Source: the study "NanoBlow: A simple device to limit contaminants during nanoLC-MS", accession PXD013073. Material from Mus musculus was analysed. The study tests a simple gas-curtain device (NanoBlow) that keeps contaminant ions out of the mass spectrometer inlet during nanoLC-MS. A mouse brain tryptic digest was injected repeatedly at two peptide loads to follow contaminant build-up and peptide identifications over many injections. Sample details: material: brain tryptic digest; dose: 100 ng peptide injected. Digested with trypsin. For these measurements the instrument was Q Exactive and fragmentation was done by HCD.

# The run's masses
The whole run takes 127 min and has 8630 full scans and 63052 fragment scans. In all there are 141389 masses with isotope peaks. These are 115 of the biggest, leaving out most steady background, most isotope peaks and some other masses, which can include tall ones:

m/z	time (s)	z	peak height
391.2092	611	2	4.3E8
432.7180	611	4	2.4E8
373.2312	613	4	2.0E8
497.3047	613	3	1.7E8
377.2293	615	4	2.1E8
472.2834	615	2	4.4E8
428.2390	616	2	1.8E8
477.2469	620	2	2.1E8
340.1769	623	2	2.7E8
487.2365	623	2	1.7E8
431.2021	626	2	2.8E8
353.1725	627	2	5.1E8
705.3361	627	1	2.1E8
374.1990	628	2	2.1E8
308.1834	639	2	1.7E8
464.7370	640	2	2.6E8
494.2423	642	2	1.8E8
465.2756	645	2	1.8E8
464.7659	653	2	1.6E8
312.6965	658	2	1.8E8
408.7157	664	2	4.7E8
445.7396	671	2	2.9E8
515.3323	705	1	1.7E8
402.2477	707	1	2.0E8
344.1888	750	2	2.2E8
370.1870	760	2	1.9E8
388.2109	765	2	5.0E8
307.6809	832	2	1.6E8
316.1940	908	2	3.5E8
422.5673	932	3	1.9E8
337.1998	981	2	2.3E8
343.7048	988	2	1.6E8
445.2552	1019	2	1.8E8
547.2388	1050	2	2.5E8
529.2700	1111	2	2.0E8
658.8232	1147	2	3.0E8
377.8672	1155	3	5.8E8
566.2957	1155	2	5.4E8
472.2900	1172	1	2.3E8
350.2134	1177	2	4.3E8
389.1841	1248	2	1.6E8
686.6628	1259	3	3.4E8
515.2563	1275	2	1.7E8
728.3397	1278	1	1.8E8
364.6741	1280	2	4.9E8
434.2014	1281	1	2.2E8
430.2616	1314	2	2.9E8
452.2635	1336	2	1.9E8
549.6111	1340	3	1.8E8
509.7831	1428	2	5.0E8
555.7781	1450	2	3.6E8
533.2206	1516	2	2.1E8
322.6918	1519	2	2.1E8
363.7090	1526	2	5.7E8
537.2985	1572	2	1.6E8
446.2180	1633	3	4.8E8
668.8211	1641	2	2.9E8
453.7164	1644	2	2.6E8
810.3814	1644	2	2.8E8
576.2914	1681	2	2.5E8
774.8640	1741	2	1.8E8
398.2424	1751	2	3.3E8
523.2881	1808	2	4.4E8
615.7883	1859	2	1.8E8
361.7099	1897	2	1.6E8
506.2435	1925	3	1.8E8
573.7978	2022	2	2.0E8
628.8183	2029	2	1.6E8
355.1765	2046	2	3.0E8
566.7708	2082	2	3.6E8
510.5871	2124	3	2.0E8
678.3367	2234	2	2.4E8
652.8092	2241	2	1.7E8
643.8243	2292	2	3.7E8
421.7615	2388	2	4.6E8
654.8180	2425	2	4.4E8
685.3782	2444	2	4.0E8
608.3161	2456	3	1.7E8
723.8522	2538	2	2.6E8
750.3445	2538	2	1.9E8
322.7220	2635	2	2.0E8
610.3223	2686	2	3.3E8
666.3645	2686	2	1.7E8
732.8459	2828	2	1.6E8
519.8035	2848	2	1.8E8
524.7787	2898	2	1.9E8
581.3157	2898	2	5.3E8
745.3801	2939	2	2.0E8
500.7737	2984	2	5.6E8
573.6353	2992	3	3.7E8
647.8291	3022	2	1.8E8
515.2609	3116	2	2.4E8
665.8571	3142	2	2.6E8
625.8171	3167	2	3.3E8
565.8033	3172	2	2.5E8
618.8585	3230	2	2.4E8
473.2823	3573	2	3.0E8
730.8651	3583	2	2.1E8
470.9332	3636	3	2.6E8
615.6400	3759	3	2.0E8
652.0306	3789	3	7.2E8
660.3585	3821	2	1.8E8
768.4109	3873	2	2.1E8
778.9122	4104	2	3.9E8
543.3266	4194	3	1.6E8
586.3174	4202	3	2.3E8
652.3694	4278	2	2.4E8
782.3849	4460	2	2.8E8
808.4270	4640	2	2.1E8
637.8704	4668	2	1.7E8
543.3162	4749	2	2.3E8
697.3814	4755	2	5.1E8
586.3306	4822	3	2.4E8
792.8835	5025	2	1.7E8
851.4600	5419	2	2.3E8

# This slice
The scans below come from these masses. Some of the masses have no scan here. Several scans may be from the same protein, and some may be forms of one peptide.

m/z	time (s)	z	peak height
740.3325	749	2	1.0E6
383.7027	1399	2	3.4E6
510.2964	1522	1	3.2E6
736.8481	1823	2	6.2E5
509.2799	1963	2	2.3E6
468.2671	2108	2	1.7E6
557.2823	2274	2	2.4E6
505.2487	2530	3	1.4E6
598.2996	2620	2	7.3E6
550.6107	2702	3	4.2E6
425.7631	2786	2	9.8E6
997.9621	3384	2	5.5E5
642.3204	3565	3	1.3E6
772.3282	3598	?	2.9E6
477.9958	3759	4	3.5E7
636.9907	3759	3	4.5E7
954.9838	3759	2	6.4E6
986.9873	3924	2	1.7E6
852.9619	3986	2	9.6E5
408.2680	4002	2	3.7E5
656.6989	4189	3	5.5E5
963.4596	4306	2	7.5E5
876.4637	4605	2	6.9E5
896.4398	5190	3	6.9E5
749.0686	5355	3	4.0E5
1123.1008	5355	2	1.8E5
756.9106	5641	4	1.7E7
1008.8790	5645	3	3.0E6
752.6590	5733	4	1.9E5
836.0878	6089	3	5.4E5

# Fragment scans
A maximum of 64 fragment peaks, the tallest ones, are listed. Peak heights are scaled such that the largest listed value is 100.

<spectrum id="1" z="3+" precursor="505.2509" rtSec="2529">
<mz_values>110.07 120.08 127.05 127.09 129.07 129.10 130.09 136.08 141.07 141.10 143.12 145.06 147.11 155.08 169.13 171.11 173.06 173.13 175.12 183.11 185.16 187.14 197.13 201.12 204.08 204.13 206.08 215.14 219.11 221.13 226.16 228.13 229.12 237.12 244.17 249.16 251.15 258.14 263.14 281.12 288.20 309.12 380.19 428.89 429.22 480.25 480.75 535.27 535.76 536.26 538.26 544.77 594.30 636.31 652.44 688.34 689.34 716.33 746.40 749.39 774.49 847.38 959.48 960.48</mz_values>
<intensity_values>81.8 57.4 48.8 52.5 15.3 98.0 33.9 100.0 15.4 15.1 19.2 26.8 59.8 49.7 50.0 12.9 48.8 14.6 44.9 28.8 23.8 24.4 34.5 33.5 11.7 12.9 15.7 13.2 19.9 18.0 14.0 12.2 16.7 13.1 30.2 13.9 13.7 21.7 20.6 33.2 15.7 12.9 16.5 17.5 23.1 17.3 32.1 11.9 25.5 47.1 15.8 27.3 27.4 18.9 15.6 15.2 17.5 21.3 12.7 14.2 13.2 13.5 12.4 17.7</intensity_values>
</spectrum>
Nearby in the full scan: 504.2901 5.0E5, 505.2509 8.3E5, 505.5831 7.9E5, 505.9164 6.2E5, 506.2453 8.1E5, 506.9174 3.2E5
Putative IDs:
1. GDGPVQGTIHFEQ(+0.98)K (prob. 50%)
2. GDGPVQ(+0.98)GTIHFEQK (prob. 30%)
Too few site-determining ions to place the modification firmly.
Annotated peaks for the first candidate: y1-H2O+ = 129.10, imm(H) = 110.07, y1+ = 147.11, imm(F) = 120.08, b2+ = 173.06, y9-NH3++ = 536.26, y1-NH3+ = 130.09, y8++ = 480.75, y10++ = 594.30, y9++ = 544.77, a2+ = 145.06, y9-H2O++ = 535.76, y11+++ isotope = 429.22, y2-H2O+ = 258.14, y8+ = 960.48, y5+ = 689.34, y11+++ = 428.89, b4-H2O+ = 309.12

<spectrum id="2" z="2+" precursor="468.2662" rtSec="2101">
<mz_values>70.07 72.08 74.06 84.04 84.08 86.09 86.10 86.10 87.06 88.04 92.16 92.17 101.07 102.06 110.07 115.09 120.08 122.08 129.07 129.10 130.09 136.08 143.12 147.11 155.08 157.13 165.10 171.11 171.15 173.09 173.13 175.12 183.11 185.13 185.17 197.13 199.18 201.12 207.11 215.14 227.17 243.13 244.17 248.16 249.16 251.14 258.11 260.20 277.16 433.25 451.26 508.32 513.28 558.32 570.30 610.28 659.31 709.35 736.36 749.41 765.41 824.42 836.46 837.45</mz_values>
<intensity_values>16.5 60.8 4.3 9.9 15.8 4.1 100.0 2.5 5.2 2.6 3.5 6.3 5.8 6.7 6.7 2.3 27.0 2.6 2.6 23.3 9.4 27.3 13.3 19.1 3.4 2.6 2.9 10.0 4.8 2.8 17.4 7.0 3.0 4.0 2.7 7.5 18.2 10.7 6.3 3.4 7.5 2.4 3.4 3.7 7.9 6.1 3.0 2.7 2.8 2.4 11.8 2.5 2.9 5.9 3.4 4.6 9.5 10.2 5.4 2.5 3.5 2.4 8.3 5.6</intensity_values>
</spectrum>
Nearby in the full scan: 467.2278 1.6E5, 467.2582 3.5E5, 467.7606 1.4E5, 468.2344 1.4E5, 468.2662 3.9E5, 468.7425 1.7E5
Putative IDs:
1. VAEQTFIK (prob. 95%)
Annotated peaks: imm(L/I) = 86.10, imm(V) = 72.08, imm(F) = 120.08, y1-H2O+ = 129.10, y1+ = 147.11, imm(K-NH3) = 84.08, a2+ = 143.12, b2+ = 171.11, imm(E-H2O) = 84.04, b6-NH3+ = 659.31, y1-NH3+ = 130.09, y7+ = 836.46, imm(E) = 102.06, imm(Q) = 101.07, imm(T) = 74.06, y6+ = 765.41, internal EQ = 258.11, y2+ = 260.20, y4+ = 508.32

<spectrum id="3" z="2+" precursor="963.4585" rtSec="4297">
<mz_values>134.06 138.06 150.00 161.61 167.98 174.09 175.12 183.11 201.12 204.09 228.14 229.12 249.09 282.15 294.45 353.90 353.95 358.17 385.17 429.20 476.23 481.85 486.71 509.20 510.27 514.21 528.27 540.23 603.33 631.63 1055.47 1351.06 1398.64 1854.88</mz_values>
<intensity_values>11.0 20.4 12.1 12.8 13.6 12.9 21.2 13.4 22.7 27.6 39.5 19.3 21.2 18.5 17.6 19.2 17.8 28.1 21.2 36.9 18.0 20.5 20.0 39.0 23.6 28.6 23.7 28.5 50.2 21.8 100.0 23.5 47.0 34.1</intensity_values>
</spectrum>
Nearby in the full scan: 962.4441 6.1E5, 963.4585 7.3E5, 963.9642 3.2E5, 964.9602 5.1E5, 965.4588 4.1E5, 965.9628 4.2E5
Putative IDs:
1. N(+0.98)LEAVETLGSTSTIC(+57.02)SDK (prob. 85%)
Annotated peaks: y10+ = 1055.47, y13+ = 1398.64, y4+ = 509.20, b4+ = 429.20, b3+ = 358.17, b5+ = 528.27, b5-H2O+ = 510.27, a2+ = 201.12, b2+ = 229.12

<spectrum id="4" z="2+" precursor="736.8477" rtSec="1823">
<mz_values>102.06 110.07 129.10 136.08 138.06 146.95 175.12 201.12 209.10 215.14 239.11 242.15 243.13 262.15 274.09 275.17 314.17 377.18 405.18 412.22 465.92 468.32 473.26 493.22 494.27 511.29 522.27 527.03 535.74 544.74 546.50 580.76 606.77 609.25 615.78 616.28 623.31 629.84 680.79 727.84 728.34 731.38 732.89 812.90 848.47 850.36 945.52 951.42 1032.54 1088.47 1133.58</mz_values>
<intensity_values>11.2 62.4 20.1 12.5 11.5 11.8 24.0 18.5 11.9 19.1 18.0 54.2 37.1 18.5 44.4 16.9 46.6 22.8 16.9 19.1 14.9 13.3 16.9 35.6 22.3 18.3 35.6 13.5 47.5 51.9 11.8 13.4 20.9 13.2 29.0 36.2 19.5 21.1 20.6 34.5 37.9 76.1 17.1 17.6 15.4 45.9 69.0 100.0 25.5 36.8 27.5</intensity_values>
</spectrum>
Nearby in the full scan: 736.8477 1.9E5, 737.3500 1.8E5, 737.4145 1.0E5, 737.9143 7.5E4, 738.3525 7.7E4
Putative IDs:
1. LEAAHTLEDC(+57.02)ASR (prob. 99%)
Annotated peaks: y8+ = 951.42, imm(H) = 110.07, y9++ = 544.74, y9-H2O++ = 535.74, b3+ = 314.17, y7+ = 850.36, precursor-NH3++ = 728.34, b2+ = 243.13, y9+ = 1088.47, y11++ isotope = 616.28, y4+ = 493.22, b5+ = 522.27, precursor-H2O++ = 727.84, y11++ = 615.78, y1+ = 175.12, a5+ = 494.27, y11-H2O++ = 606.77, b6+ = 623.31, a2+ = 215.14, y2+ = 262.15, internal HT = 239.11, internal AH = 209.10, imm(E) = 102.06

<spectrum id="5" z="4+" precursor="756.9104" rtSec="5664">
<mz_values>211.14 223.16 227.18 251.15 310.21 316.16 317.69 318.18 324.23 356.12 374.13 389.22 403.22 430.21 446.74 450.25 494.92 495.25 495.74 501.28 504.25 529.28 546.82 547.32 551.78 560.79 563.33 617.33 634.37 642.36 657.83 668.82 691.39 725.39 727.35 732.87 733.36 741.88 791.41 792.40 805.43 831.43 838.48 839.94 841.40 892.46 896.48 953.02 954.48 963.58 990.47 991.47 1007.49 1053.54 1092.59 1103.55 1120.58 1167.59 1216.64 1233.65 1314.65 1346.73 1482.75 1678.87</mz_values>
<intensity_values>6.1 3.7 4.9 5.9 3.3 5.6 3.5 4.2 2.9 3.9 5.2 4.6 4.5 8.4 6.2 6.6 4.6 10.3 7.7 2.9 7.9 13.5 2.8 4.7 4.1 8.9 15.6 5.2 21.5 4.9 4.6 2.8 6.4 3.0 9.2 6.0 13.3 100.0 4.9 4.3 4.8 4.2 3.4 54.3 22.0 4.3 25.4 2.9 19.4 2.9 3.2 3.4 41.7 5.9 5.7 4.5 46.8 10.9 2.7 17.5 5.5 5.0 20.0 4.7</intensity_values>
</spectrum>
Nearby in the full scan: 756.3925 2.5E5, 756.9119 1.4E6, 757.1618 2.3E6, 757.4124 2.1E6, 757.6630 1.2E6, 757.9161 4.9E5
Putative IDs:
1. HIAQLAGNSDLILPVPAFNVINGGSHAGNK (prob. 99%)
Annotated peaks: y15++ = 741.88, y17++ = 839.94, b11+ = 1120.58, b10+ = 1007.49, y18++ = 896.48, y9+ = 841.40, b6+ = 634.37, y15+ = 1482.75, y10+ = 954.48, b12+ = 1233.65, b5+ = 563.33, internal PAFNV = 529.28, y15-NH3++ = 733.36, y12+ = 1167.59, b10-H2O++ = 495.25, y8+ = 727.35, b11++ = 560.79, internal PAFN = 430.21, b10++ = 504.25, b10-NH3++ = 495.74, b4+ = 450.25, b7+ = 691.39, b9++ = 446.74, internal LP = 211.14, y15-H2O++ = 732.87, b2+ = 251.15, y11+ = 1053.54, internal PAF = 316.16, y13+ = 1314.65, b12++ = 617.33, internal GNSD = 374.13, b13+ = 1346.73, y16++ = 791.41, internal LI = 227.18, internal PAFNVI = 642.36, b8+ = 805.43, y17+ = 1678.87, y15+++ = 494.92, y4+ = 389.22, y13++ = 657.83, b8++ = 403.22, b11-NH3+ = 1103.55, b9+ = 892.46, y17-NH3++ = 831.43, y3+ = 318.18, b11-H2O++ = 551.78, a2+ = 223.16, b6++ = 317.69, b10-NH3+ isotope = 991.47, internal LPV = 310.21, b10-NH3+ = 990.47, internal ILP = 324.23, y19++ = 953.02, b12-NH3+ = 1216.64

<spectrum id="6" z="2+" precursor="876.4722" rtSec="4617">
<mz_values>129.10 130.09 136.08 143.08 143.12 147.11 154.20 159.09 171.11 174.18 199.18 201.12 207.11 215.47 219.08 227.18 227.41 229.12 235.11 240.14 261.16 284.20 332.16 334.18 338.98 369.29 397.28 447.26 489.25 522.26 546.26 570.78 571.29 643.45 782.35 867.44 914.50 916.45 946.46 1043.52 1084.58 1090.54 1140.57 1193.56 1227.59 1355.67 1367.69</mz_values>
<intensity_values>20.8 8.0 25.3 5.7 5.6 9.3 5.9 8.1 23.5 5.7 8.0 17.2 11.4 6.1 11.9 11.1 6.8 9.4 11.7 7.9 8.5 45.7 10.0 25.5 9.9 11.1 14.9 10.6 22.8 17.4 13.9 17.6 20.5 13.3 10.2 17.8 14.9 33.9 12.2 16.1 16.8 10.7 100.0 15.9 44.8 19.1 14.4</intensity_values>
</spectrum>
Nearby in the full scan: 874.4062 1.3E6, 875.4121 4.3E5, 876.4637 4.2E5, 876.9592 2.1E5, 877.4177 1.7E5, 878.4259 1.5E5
Putative IDs:
1. AVLLQSPPPC(+57.02)ISQWR (prob. 99%)
Annotated peaks: y9+ = 1140.57, b3+ = 284.20, y10+ = 1227.59, b2+ = 171.11, y3+ = 489.25, y9++ isotope = 571.29, y11+ = 1355.67, y9++ = 570.78, y8++ = 522.26, internal IS = 201.12, y8+ = 1043.52, b4+ = 397.28, y7+ = 946.46, internal LL = 227.18, a4+ = 369.29, imm(W) = 159.09, internal LL-CO = 199.18, a2+ = 143.12

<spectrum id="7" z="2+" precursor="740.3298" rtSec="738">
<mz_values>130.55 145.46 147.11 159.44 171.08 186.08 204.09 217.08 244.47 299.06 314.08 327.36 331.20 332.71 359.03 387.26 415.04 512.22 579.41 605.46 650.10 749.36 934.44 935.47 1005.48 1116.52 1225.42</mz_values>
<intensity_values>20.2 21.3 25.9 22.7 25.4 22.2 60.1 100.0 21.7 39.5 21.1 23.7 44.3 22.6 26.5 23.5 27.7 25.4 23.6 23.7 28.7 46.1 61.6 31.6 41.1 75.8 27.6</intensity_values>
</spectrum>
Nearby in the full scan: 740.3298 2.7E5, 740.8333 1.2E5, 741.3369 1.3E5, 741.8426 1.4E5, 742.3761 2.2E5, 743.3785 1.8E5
Putative IDs:
1. TDEEAGQTSTEPSK (prob. 90%)
Annotated peaks: b2+ = 217.08, y11-H2O+ = 1116.52, y9+ = 934.44, y7+ = 749.36, y3+ = 331.20, y10+ = 1005.48, y1+ = 147.11

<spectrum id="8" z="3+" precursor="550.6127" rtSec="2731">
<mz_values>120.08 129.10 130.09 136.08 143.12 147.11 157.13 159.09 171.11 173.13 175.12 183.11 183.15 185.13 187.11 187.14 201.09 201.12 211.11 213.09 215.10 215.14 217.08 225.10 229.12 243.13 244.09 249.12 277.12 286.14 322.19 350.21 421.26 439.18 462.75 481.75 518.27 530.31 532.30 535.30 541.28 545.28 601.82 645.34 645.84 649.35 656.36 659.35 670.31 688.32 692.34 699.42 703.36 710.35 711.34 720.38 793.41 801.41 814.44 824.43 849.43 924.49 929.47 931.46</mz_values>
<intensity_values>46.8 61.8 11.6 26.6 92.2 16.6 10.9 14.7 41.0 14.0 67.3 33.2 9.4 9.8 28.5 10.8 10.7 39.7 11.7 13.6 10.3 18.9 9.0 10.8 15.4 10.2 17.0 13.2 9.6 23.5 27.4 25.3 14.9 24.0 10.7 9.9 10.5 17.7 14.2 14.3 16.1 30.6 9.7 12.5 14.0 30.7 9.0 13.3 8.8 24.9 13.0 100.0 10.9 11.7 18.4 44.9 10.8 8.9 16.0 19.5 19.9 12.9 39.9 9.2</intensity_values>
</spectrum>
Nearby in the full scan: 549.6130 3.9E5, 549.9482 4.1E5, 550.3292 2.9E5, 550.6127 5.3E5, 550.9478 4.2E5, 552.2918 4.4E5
Putative IDs:
1. TKEEAELEANNVFR (prob. 99%)
Annotated peaks: y1+ = 175.12, imm(F) = 120.08, y6+ = 720.38, y5+ = 649.35, y2+ = 322.19, b6+ = 688.32, y7+ = 849.43, y3+ = 421.26, y4+ = 535.30, y6-NH3+ = 703.36, b7+ = 801.41, b6-H2O+ = 670.31

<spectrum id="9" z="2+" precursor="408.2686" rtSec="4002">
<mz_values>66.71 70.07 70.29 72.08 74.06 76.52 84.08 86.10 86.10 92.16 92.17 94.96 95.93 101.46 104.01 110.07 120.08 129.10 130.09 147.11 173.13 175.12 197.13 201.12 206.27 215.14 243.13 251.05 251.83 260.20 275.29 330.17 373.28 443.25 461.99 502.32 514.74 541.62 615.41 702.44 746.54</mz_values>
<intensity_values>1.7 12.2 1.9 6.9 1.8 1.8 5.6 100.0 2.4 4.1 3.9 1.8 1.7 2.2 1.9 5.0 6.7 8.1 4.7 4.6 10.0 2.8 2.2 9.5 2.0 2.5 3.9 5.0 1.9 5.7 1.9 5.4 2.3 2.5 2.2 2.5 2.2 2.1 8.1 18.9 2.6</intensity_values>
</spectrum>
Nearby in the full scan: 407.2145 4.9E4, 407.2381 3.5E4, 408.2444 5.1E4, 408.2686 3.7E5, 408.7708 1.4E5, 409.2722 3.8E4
Putative IDs:
1. LSLELLK (prob. 95%)
Annotated peaks: imm(L/I) = 86.10, y6+ = 702.44, a2+ = 173.13, b2+ = 201.12, y1-H2O+ = 129.10, y5+ = 615.41, y2+ = 260.20, imm(K-NH3) = 84.08, internal SLE = 330.17, y1-NH3+ = 130.09, y1+ = 147.11, internal LE = 243.13, b4+ = 443.25, internal LE-CO = 215.14, y4+ = 502.32, y3+ = 373.28

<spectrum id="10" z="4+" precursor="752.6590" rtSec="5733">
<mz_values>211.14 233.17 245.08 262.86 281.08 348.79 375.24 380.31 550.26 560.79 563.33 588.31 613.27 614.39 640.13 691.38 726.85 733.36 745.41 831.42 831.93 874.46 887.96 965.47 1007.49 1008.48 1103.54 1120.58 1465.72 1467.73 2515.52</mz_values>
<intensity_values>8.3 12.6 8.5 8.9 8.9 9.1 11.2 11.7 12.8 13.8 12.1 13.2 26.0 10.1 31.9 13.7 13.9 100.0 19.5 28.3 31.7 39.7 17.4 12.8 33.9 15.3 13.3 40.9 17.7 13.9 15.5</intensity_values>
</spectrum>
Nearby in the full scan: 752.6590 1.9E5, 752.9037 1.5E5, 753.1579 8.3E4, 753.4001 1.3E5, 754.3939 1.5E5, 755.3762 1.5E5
Putative IDs:
1. HIAQLAGNSDLILPVPAFN(-17.03)VINGGSHAGNK (prob. 10%)
2. HIAQLAGNSDLILPVPAFNVINGGSHAGN(-17.03)K (prob. 10%)
3. HIAQLAGNSDLILPVPAFNVIN(-17.03)GGSHAGNK (prob. 10%)
Too few site-determining ions to place the modification firmly.
Annotated peaks for the first candidate: y15++ = 733.36, b11+ = 1120.58, b9-H2O+ = 874.46, b10+ = 1007.49, y17++ isotope = 831.93, y17++ = 831.42, y15+ = 1465.72, y18++ = 887.96, b11++ = 560.79, b7+ = 691.38, b11-NH3+ = 1103.54, b5+ = 563.33, internal LP = 211.14

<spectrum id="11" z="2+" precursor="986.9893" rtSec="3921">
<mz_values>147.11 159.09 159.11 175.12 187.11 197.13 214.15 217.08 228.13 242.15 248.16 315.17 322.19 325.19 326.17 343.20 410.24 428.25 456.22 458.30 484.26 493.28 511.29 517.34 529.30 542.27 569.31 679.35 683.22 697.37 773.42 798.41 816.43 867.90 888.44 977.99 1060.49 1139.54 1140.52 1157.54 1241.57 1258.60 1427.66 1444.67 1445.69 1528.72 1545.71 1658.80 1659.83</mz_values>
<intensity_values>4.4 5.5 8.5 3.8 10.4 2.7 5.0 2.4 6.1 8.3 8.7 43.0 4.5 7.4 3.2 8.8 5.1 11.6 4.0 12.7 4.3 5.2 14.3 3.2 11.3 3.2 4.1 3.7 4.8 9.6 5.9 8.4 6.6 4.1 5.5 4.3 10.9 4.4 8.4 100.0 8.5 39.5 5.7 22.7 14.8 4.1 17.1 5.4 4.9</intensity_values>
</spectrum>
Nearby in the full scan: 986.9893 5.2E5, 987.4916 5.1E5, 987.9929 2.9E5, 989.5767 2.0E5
Putative IDs:
1. SVQLTWTPGDDNNSPITK (prob. 99%)
Annotated peaks: y11+ = 1157.54, b3+ = 315.17, y12+ = 1258.60, y13+ = 1444.67, y14+ = 1545.71, b5-H2O+ = 511.29, y4+ = 458.30, b4+ = 428.25, b5+ = 529.30, y10+ = 1060.49, b2+ = 187.11, b6-H2O+ = 697.37, internal QLT = 343.20, y2+ = 248.16, a2+ = 159.11, y12-NH3+ = 1241.57, b7-H2O+ = 798.41, y11-NH3+ = 1140.52, internal QL = 242.15, internal QLT-H2O = 325.19, b7+ = 816.43, internal VQ = 228.13, y7+ = 773.42, y13-NH3+ = 1427.66, y8+ = 888.44, imm(W) = 159.09, y15+ = 1658.80, b4-H2O+ = 410.24, internal QL-CO = 214.15, y1+ = 147.11, y11-H2O+ = 1139.54

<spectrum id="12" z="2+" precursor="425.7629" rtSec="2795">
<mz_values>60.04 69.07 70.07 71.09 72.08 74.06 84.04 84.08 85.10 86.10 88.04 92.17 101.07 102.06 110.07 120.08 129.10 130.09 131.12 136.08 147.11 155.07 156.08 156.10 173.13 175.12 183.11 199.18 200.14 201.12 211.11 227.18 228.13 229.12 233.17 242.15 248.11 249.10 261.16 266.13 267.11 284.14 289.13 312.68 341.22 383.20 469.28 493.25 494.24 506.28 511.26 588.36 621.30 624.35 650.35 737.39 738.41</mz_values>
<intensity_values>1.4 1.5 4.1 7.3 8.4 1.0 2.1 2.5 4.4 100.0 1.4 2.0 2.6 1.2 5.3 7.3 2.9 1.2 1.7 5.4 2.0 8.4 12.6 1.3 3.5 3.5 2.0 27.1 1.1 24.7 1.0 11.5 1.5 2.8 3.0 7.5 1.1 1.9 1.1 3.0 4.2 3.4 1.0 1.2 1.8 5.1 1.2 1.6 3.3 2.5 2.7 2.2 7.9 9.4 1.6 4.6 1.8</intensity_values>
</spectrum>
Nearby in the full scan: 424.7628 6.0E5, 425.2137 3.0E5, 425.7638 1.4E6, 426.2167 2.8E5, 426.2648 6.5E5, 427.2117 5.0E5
Putative IDs: unassigned

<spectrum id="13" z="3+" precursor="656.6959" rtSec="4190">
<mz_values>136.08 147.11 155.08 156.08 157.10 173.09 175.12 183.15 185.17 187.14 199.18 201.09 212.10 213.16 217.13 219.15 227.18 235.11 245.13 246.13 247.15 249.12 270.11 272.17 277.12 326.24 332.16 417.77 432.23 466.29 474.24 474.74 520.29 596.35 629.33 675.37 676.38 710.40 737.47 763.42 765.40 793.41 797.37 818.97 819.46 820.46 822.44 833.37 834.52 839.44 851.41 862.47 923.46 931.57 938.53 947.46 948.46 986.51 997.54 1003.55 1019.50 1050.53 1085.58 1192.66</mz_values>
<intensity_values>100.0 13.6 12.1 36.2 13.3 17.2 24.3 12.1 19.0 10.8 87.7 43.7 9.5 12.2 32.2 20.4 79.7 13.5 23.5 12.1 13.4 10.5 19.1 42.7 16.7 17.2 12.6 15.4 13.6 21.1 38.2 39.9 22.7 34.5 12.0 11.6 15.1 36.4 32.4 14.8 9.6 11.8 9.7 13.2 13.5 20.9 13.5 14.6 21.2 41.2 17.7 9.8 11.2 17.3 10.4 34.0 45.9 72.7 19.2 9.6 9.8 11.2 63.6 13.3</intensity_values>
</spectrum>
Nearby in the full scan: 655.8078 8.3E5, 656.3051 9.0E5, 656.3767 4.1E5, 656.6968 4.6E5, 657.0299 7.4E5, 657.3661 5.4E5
Putative IDs:
1. PFSPPIHSSSPPPIAPLAR (prob. 90%)
Annotated peaks: y7+ = 737.47, a2+ = 217.13, y1+ = 175.12, b2+ = 245.13, y8+ = 834.52, y9++ = 466.29, y9+ = 931.57, y8++ = 417.77, b8++ = 432.23, y12+ = 1192.66, y16++ = 818.97, b3+ = 332.16, b10-H2O+ = 1019.50, y17++ = 862.47

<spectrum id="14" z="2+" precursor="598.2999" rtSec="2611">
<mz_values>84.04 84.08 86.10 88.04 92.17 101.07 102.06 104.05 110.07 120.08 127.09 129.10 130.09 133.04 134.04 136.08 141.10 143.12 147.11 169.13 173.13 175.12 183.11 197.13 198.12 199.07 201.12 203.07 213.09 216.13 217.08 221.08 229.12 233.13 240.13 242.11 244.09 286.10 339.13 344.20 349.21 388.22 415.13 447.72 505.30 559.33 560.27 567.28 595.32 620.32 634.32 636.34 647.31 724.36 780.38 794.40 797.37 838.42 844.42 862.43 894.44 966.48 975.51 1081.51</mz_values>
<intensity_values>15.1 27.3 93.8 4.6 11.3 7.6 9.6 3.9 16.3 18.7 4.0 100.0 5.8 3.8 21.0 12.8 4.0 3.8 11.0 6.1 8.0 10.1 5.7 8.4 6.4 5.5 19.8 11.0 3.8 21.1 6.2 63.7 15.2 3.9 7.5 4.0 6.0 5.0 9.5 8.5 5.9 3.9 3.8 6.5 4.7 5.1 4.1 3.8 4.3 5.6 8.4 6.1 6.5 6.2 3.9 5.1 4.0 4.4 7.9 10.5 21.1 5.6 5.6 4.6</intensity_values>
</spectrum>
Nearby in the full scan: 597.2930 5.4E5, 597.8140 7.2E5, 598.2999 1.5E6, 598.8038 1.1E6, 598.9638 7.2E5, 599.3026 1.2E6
Putative IDs:
1. SKPVFSESLSD (prob. 99%)
Annotated peaks: imm(L/I) = 86.10, y2+ = 221.08, imm(K-NH3) = 84.08, b2+ = 216.13, y1+ = 134.04, imm(F) = 120.08, imm(E-H2O) = 84.04, y2-H2O+ = 203.07, b8+ = 862.43, imm(E) = 102.06, internal PVF = 344.20, b8-H2O+ = 844.42, internal PVFSES = 647.31, b2-H2O+ = 198.12, b9+ = 975.51, b5+ = 559.33, imm(D) = 88.04, internal PVFSE = 560.27

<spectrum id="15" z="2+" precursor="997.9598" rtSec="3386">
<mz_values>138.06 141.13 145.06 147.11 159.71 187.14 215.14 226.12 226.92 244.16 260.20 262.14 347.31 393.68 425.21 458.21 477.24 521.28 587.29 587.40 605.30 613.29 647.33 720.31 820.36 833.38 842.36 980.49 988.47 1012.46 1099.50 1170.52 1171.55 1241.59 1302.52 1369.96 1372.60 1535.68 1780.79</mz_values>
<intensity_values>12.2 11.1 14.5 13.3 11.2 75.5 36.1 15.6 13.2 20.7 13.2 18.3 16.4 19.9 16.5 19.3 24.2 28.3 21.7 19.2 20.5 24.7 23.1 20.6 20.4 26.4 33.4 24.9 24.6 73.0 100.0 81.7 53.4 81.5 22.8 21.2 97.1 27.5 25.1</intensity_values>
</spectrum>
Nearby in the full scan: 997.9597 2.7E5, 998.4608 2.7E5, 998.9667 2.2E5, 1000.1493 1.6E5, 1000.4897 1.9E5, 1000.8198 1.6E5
Putative IDs:
1. TIGSTYMAASGLNDSTYDK (prob. 99%)
Annotated peaks: y10+ = 1099.50, y13+ = 1372.60, y11+ = 1170.52, y12+ = 1241.59, a2+ = 187.14, y9+ = 1012.46, b2+ = 215.14, y7+ = 842.36, y14+ = 1535.68, y17+ = 1780.79, y5+ = 613.29, a3+ = 244.16, b6-H2O+ = 605.30, y2+ = 262.14, y3+ = 425.21, internal GS = 145.06, y1+ = 147.11

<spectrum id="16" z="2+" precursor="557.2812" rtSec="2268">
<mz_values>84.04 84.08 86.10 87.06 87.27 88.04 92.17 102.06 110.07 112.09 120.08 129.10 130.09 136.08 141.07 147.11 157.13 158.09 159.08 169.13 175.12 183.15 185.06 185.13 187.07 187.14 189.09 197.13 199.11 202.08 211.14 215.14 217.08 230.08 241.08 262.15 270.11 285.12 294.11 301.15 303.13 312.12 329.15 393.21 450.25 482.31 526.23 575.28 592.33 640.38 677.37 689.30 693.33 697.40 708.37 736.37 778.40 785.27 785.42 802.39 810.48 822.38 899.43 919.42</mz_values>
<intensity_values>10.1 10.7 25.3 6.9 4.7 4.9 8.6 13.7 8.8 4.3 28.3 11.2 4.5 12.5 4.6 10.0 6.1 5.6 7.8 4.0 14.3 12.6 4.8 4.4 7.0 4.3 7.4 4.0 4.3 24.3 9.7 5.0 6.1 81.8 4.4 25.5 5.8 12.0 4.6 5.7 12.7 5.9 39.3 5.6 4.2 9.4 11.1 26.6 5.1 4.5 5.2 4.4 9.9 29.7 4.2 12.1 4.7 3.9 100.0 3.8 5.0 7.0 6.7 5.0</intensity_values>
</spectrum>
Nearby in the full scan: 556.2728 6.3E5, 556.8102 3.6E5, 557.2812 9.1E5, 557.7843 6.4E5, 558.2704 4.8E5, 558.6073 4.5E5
Putative IDs:
1. NDVPLPTDSR (prob. 99%)
Annotated peaks: y7+ = 785.42, b2+ = 230.08, b3+ = 329.15, y5+ = 575.28, y2+ = 262.15, imm(L/I) = 86.10, a2+ = 202.08, y1+ = 175.12, internal PL-CO = 183.15, internal PL = 211.14, internal TD-CO = 189.09, a1+ = 87.06, internal TD = 217.08, b3-NH3+ = 312.12, a3+ = 301.15, y7++ = 393.21, y1-NH3+ = 158.09, imm(D) = 88.04, imm(R-NH3) = 112.09, internal PT = 199.11, internal VP = 197.13, internal VP-CO = 169.13

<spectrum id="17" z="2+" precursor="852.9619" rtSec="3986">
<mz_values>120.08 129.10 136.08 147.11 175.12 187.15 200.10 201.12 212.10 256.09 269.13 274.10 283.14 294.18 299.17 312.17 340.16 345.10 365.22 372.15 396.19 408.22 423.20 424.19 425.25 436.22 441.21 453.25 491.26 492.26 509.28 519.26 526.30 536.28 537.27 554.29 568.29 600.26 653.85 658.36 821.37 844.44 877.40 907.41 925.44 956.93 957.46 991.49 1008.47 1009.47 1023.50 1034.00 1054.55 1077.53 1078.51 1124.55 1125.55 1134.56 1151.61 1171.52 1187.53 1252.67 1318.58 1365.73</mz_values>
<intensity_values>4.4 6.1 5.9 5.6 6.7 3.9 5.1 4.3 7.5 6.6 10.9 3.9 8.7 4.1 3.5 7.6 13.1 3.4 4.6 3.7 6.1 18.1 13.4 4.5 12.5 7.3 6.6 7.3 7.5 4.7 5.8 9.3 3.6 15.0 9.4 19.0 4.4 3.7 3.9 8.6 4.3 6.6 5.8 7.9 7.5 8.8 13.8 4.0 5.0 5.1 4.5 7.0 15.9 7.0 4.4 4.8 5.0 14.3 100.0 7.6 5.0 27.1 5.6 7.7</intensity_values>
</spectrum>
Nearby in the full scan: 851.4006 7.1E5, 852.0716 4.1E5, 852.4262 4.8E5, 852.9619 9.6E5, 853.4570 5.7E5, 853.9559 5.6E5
Putative IDs:
1. GPNALTPPPTTPEWVK (prob. 90%)
Annotated peaks: y10+ = 1151.61, y11+ = 1252.67, b6+ = 554.29, y9+ = 1054.55, b6-H2O+ = 536.28, b4+ = 340.16, a5+ = 425.25, b3+ = 269.13, b6-NH3+ = 537.27, internal PNA = 283.14, y5+ = 658.36, a4+ = 312.17, internal PN = 212.10, b5-NH3+ = 436.22, b5+ = 453.25, precursor-NH3++ = 844.44, y1-H2O+ = 129.10, y1+ = 147.11, a6+ = 526.30, internal NAL = 299.17

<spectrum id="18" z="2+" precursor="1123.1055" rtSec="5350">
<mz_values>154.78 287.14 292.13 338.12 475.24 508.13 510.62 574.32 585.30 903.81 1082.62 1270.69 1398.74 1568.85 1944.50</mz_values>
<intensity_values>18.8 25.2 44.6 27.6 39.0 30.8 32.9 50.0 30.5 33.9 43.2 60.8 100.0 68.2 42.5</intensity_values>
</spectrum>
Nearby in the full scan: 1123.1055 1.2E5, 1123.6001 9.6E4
Putative IDs:
1. YQVSAQGIQSTPLNLAVNWR (prob. 90%)
Annotated peaks: y12+ = 1398.74, y14+ = 1568.85, y11+ = 1270.69, y4+ = 574.32, b2+ = 292.13, y9+ = 1082.62, y3+ = 475.24, internal SAQ = 287.14

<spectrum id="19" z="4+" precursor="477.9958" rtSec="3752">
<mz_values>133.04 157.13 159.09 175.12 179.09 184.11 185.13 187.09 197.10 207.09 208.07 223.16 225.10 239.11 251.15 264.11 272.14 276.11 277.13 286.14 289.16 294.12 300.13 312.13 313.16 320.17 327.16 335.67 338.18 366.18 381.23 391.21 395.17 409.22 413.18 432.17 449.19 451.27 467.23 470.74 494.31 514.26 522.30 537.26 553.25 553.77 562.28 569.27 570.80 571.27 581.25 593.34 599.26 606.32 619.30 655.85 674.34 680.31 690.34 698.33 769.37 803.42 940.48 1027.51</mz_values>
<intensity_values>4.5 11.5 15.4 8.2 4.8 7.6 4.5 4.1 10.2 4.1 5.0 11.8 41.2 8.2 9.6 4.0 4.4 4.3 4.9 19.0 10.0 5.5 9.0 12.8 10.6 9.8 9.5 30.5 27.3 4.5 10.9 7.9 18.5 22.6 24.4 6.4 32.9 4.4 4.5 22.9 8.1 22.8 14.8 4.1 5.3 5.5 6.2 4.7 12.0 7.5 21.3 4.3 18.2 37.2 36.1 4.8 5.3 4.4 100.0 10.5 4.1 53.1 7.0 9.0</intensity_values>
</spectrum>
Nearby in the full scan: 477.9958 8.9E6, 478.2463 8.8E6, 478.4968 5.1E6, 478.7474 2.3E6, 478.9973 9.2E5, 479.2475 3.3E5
Putative IDs:
1. SSHTWVALSHIAGLC(+57.02)NR (prob. 98%)
Annotated peaks: y6+ = 690.34, y7+ = 803.42, y3++ = 225.10, y11++ = 606.32, y5+ = 619.30, y3+ = 449.19, internal LSH = 338.18, b4+ = 413.18, y8++ = 470.74, y9++ = 514.26, internal ALSH = 409.22, b5-H2O+ = 581.25, b4-H2O+ = 395.17, b5+ = 599.26, imm(W) = 159.09, b3+ = 312.13, y10++ = 570.80, internal HI-CO = 223.16, internal AL-CO = 157.13, b6+ = 698.33, y2+ = 289.16, internal LSH-H2O = 320.17, internal HI = 251.15, y9+ = 1027.51, b5++ = 300.13, internal HT = 239.11, y1+ = 175.12, y8+ = 940.48, y3-NH3+ = 432.17, y4+ = 562.28, b3-H2O+ = 294.12, b10++ = 553.77, b13++ = 674.34, y12++ = 655.85, imm(C(cam)) = 133.04, internal AL = 185.13, internal LSHI = 451.27, b6-H2O+ = 680.31, y2-NH3+ = 272.14, b7+ = 769.37

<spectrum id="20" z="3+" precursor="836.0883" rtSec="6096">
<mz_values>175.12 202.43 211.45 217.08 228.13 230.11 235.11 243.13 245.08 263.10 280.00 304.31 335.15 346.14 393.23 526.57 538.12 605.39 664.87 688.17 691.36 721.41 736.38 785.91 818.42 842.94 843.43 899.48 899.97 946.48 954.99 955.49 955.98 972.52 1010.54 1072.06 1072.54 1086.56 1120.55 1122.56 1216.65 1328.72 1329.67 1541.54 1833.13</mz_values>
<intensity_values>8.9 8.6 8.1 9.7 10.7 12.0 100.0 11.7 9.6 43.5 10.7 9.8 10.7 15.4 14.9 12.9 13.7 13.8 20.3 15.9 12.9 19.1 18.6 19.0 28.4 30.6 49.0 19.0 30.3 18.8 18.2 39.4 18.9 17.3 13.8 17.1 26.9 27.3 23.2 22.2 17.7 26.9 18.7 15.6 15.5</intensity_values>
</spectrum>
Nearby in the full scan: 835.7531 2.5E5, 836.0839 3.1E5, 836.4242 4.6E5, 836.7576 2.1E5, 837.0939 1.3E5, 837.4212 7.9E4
Putative IDs:
1. DFTSEQIDEILQ(+0.98)NHTEIVFAR (prob. 80%)
2. DFTSEQIDEILQN(+0.98)HTEIVFAR (prob. 10%)
Too few site-determining ions to place the modification firmly.
Annotated peaks for the first candidate: a2+ = 235.11, y14++ = 843.43, b2+ = 263.10, y8-NH3+ = 955.49, y15++ = 899.97, y9+ = 1086.56, y19++ = 1122.56, y12++ = 721.41, y13++ = 785.91, y16-H2O++ = 954.99, y8+ = 972.52, y18++ = 1072.06, b3-H2O+ = 346.14, y3+ = 393.23, y5+ = 605.39, internal DE = 245.08, y1+ = 175.12

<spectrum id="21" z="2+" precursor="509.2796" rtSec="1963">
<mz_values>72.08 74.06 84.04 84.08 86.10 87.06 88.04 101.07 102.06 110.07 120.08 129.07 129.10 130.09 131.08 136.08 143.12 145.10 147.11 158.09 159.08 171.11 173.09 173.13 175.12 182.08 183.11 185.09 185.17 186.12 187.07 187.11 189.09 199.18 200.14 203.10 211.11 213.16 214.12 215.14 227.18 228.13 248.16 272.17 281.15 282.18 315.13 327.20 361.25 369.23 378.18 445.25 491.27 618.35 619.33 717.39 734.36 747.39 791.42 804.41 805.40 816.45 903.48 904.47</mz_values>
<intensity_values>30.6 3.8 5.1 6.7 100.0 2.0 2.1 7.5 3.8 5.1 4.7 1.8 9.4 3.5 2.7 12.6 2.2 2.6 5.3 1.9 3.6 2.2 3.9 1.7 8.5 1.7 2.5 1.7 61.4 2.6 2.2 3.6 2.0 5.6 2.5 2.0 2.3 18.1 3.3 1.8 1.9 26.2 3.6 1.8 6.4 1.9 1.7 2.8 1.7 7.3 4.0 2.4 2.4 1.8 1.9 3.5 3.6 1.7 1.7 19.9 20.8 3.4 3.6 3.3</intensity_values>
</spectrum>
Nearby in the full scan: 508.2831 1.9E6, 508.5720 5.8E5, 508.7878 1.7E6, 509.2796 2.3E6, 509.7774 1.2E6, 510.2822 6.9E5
Putative IDs:
1. IVADQLC(+57.02)AK (prob. 99%)
Annotated peaks: imm(L/I) = 86.10, a2+ = 185.17, imm(V) = 72.08, y7+ = 805.40, b2+ = 213.16, y1-H2O+ = 129.10, imm(Q) = 101.07, imm(K-NH3) = 84.08, y1+ = 147.11, imm(Q-NH3) = 84.04, y3+ = 378.18, y6+ = 734.36, internal AD-CO = 159.08, y1-NH3+ = 130.09, y8+ = 904.47, y2-H2O+ = 200.14, y4+ = 491.27, internal VA = 171.11, internal AD = 187.07, internal VA-CO = 143.12, imm(D) = 88.04, y5+ = 619.33, internal ADQ = 315.13

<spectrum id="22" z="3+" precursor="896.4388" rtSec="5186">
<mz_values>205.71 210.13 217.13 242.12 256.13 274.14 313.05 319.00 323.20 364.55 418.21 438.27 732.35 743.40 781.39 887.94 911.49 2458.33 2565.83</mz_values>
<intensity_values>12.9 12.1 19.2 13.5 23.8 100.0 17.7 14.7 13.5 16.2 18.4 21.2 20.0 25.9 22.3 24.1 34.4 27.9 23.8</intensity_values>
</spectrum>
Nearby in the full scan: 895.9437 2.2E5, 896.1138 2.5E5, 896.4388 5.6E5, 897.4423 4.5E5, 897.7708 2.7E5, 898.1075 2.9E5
Putative IDs: unknown

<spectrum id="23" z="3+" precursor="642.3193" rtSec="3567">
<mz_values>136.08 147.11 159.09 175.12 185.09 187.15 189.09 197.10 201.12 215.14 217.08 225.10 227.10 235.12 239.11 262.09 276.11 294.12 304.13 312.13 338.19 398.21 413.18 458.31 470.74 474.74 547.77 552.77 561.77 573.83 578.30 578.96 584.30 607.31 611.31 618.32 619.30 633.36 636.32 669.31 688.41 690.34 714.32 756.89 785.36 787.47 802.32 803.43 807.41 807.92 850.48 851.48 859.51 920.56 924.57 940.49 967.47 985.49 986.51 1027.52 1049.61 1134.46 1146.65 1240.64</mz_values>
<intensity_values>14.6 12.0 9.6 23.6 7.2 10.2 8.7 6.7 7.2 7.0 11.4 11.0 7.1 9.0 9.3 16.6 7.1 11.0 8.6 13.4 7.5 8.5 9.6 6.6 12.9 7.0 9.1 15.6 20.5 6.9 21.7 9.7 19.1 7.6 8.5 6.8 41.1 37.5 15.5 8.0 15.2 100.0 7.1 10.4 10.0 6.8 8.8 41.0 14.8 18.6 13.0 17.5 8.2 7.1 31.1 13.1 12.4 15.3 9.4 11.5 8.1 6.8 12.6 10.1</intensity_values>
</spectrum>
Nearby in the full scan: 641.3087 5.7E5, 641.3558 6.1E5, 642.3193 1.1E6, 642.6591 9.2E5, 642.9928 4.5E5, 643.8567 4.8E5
Against scan 19, the neutral mass is about 15.98 Da heavier. Recurring here: scan 19's y1+, y3++, y5+, y6+, y7+, y8+, y8++ and y9+. Shifted by that mass, divided by the ion's charge: scan 19's b6+ to 714.32, b7+ to 785.36, b10++ to 561.77.
Putative IDs:
1. SSHTW(+15.99)VALSHIAGLC(+57.02)NR (prob. 75%)
Annotated peaks: y6+ = 690.34, y5+ = 619.30, y7+ = 803.43, y1+ = 175.12, b10++ = 561.77, y15+++ = 584.30, y14++ isotope = 807.92, b10-H2O++ = 552.77, precursor-H2O+++ = 636.32, b9+ = 985.49, y14++ = 807.41, b3+ = 312.13, y8+ = 940.49, y8++ = 470.74, b9-H2O+ = 967.47, y9+ = 1027.52, b3-H2O+ = 294.12, y3++ = 225.10, y13++ = 756.89, b7+ = 785.36, b4+ = 413.18, imm(W) = 159.09, internal HT = 239.11, internal TW(+15.99) = 304.13, internal LSH = 338.19, internal LS = 201.12, b6+ = 714.32, b11++ = 618.32

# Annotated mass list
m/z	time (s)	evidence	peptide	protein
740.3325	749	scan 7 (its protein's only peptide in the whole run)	TDEEAGQTSTEPSK	Zer1 (rests on one peptide)
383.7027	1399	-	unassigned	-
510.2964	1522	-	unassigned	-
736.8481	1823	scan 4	LEAAHTLEDC(+57.02)ASR	Klc2
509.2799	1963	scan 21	IVADQLC(+57.02)AK	Ist1
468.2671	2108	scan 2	VAEQTFIK	Sgip1
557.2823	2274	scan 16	NDVPLPTDSR	Jam3
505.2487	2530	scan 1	GDGPVQGTIHFEQ(+0.98)K (only a guess)	Sod1, if the peptide is right
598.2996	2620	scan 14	SKPVFSESLSD	Timm8a1
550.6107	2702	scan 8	TKEEAELEANNVFR	Cmpk2
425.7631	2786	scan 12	unassigned	-
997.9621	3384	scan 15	TIGSTYMAASGLNDSTYDK	Adcy5
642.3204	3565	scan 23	SSHTW(+15.99)VALSHIAGLC(+57.02)NR (uncertain)	Atp1a3, if the peptide is right
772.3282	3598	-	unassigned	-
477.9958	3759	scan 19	SSHTWVALSHIAGLC(+57.02)NR	Atp1a3
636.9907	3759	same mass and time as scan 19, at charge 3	SSHTWVALSHIAGLC(+57.02)NR	Atp1a3
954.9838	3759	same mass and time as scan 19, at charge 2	SSHTWVALSHIAGLC(+57.02)NR	Atp1a3
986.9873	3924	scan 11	SVQLTWTPGDDNNSPITK	Nrcam
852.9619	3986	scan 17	GPNALTPPPTTPEWVK	Atp1a3 (or a close relative)
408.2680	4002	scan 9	LSLELLK	Mtor (or a close relative)
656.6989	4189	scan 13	PFSPPIHSSSPPPIAPLAR	Sgip1
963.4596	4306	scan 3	N(+0.98)LEAVETLGSTSTIC(+57.02)SDK	Atp1a3 (or a close relative)
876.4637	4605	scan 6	AVLLQSPPPC(+57.02)ISQWR	Cmpk2
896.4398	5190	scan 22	unassigned	-
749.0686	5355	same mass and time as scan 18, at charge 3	YQVSAQGIQSTPLNLAVNWR	Sgip1
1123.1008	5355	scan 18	YQVSAQGIQSTPLNLAVNWR	Sgip1
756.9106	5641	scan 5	HIAQLAGNSDLILPVPAFNVINGGSHAGNK	Eno2
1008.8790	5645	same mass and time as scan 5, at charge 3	HIAQLAGNSDLILPVPAFNVINGGSHAGNK	Eno2
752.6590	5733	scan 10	HIAQLAGNSDLILPVPAFN(-17.03)VINGGSHAGNK (only a guess)	Eno2, if the peptide is right
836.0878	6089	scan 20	DFTSEQIDEILQ(+0.98)NHTEIVFAR (site uncertain)	Atp1a3

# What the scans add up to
- Scans 2, 13 and 18: 3 peptides of SH3-containing GRB2-like protein 3-interacting protein 1 (Sgip1, Q8VD37). These scans cover residues 382-389, 482-500 and 654-673 of its 806 residues.
- Scans 3, 17, 19 and 20: 4 peptides of Sodium/potassium-transporting ATPase subunit alpha-3 (Atp1a3, Q6PIC6). These scans cover residues 66-81, 350-367, 404-420 and 662-682 of its 1013 residues. 2 of the peptides could also come from a close relative. Scan 23 may belong here too.
- Scans 6 and 8: 2 peptides of UMP-CMP kinase 2, mitochondrial (Cmpk2, Q3U5Q7). These scans cover residues 278-292 and 394-407 of its 447 residues.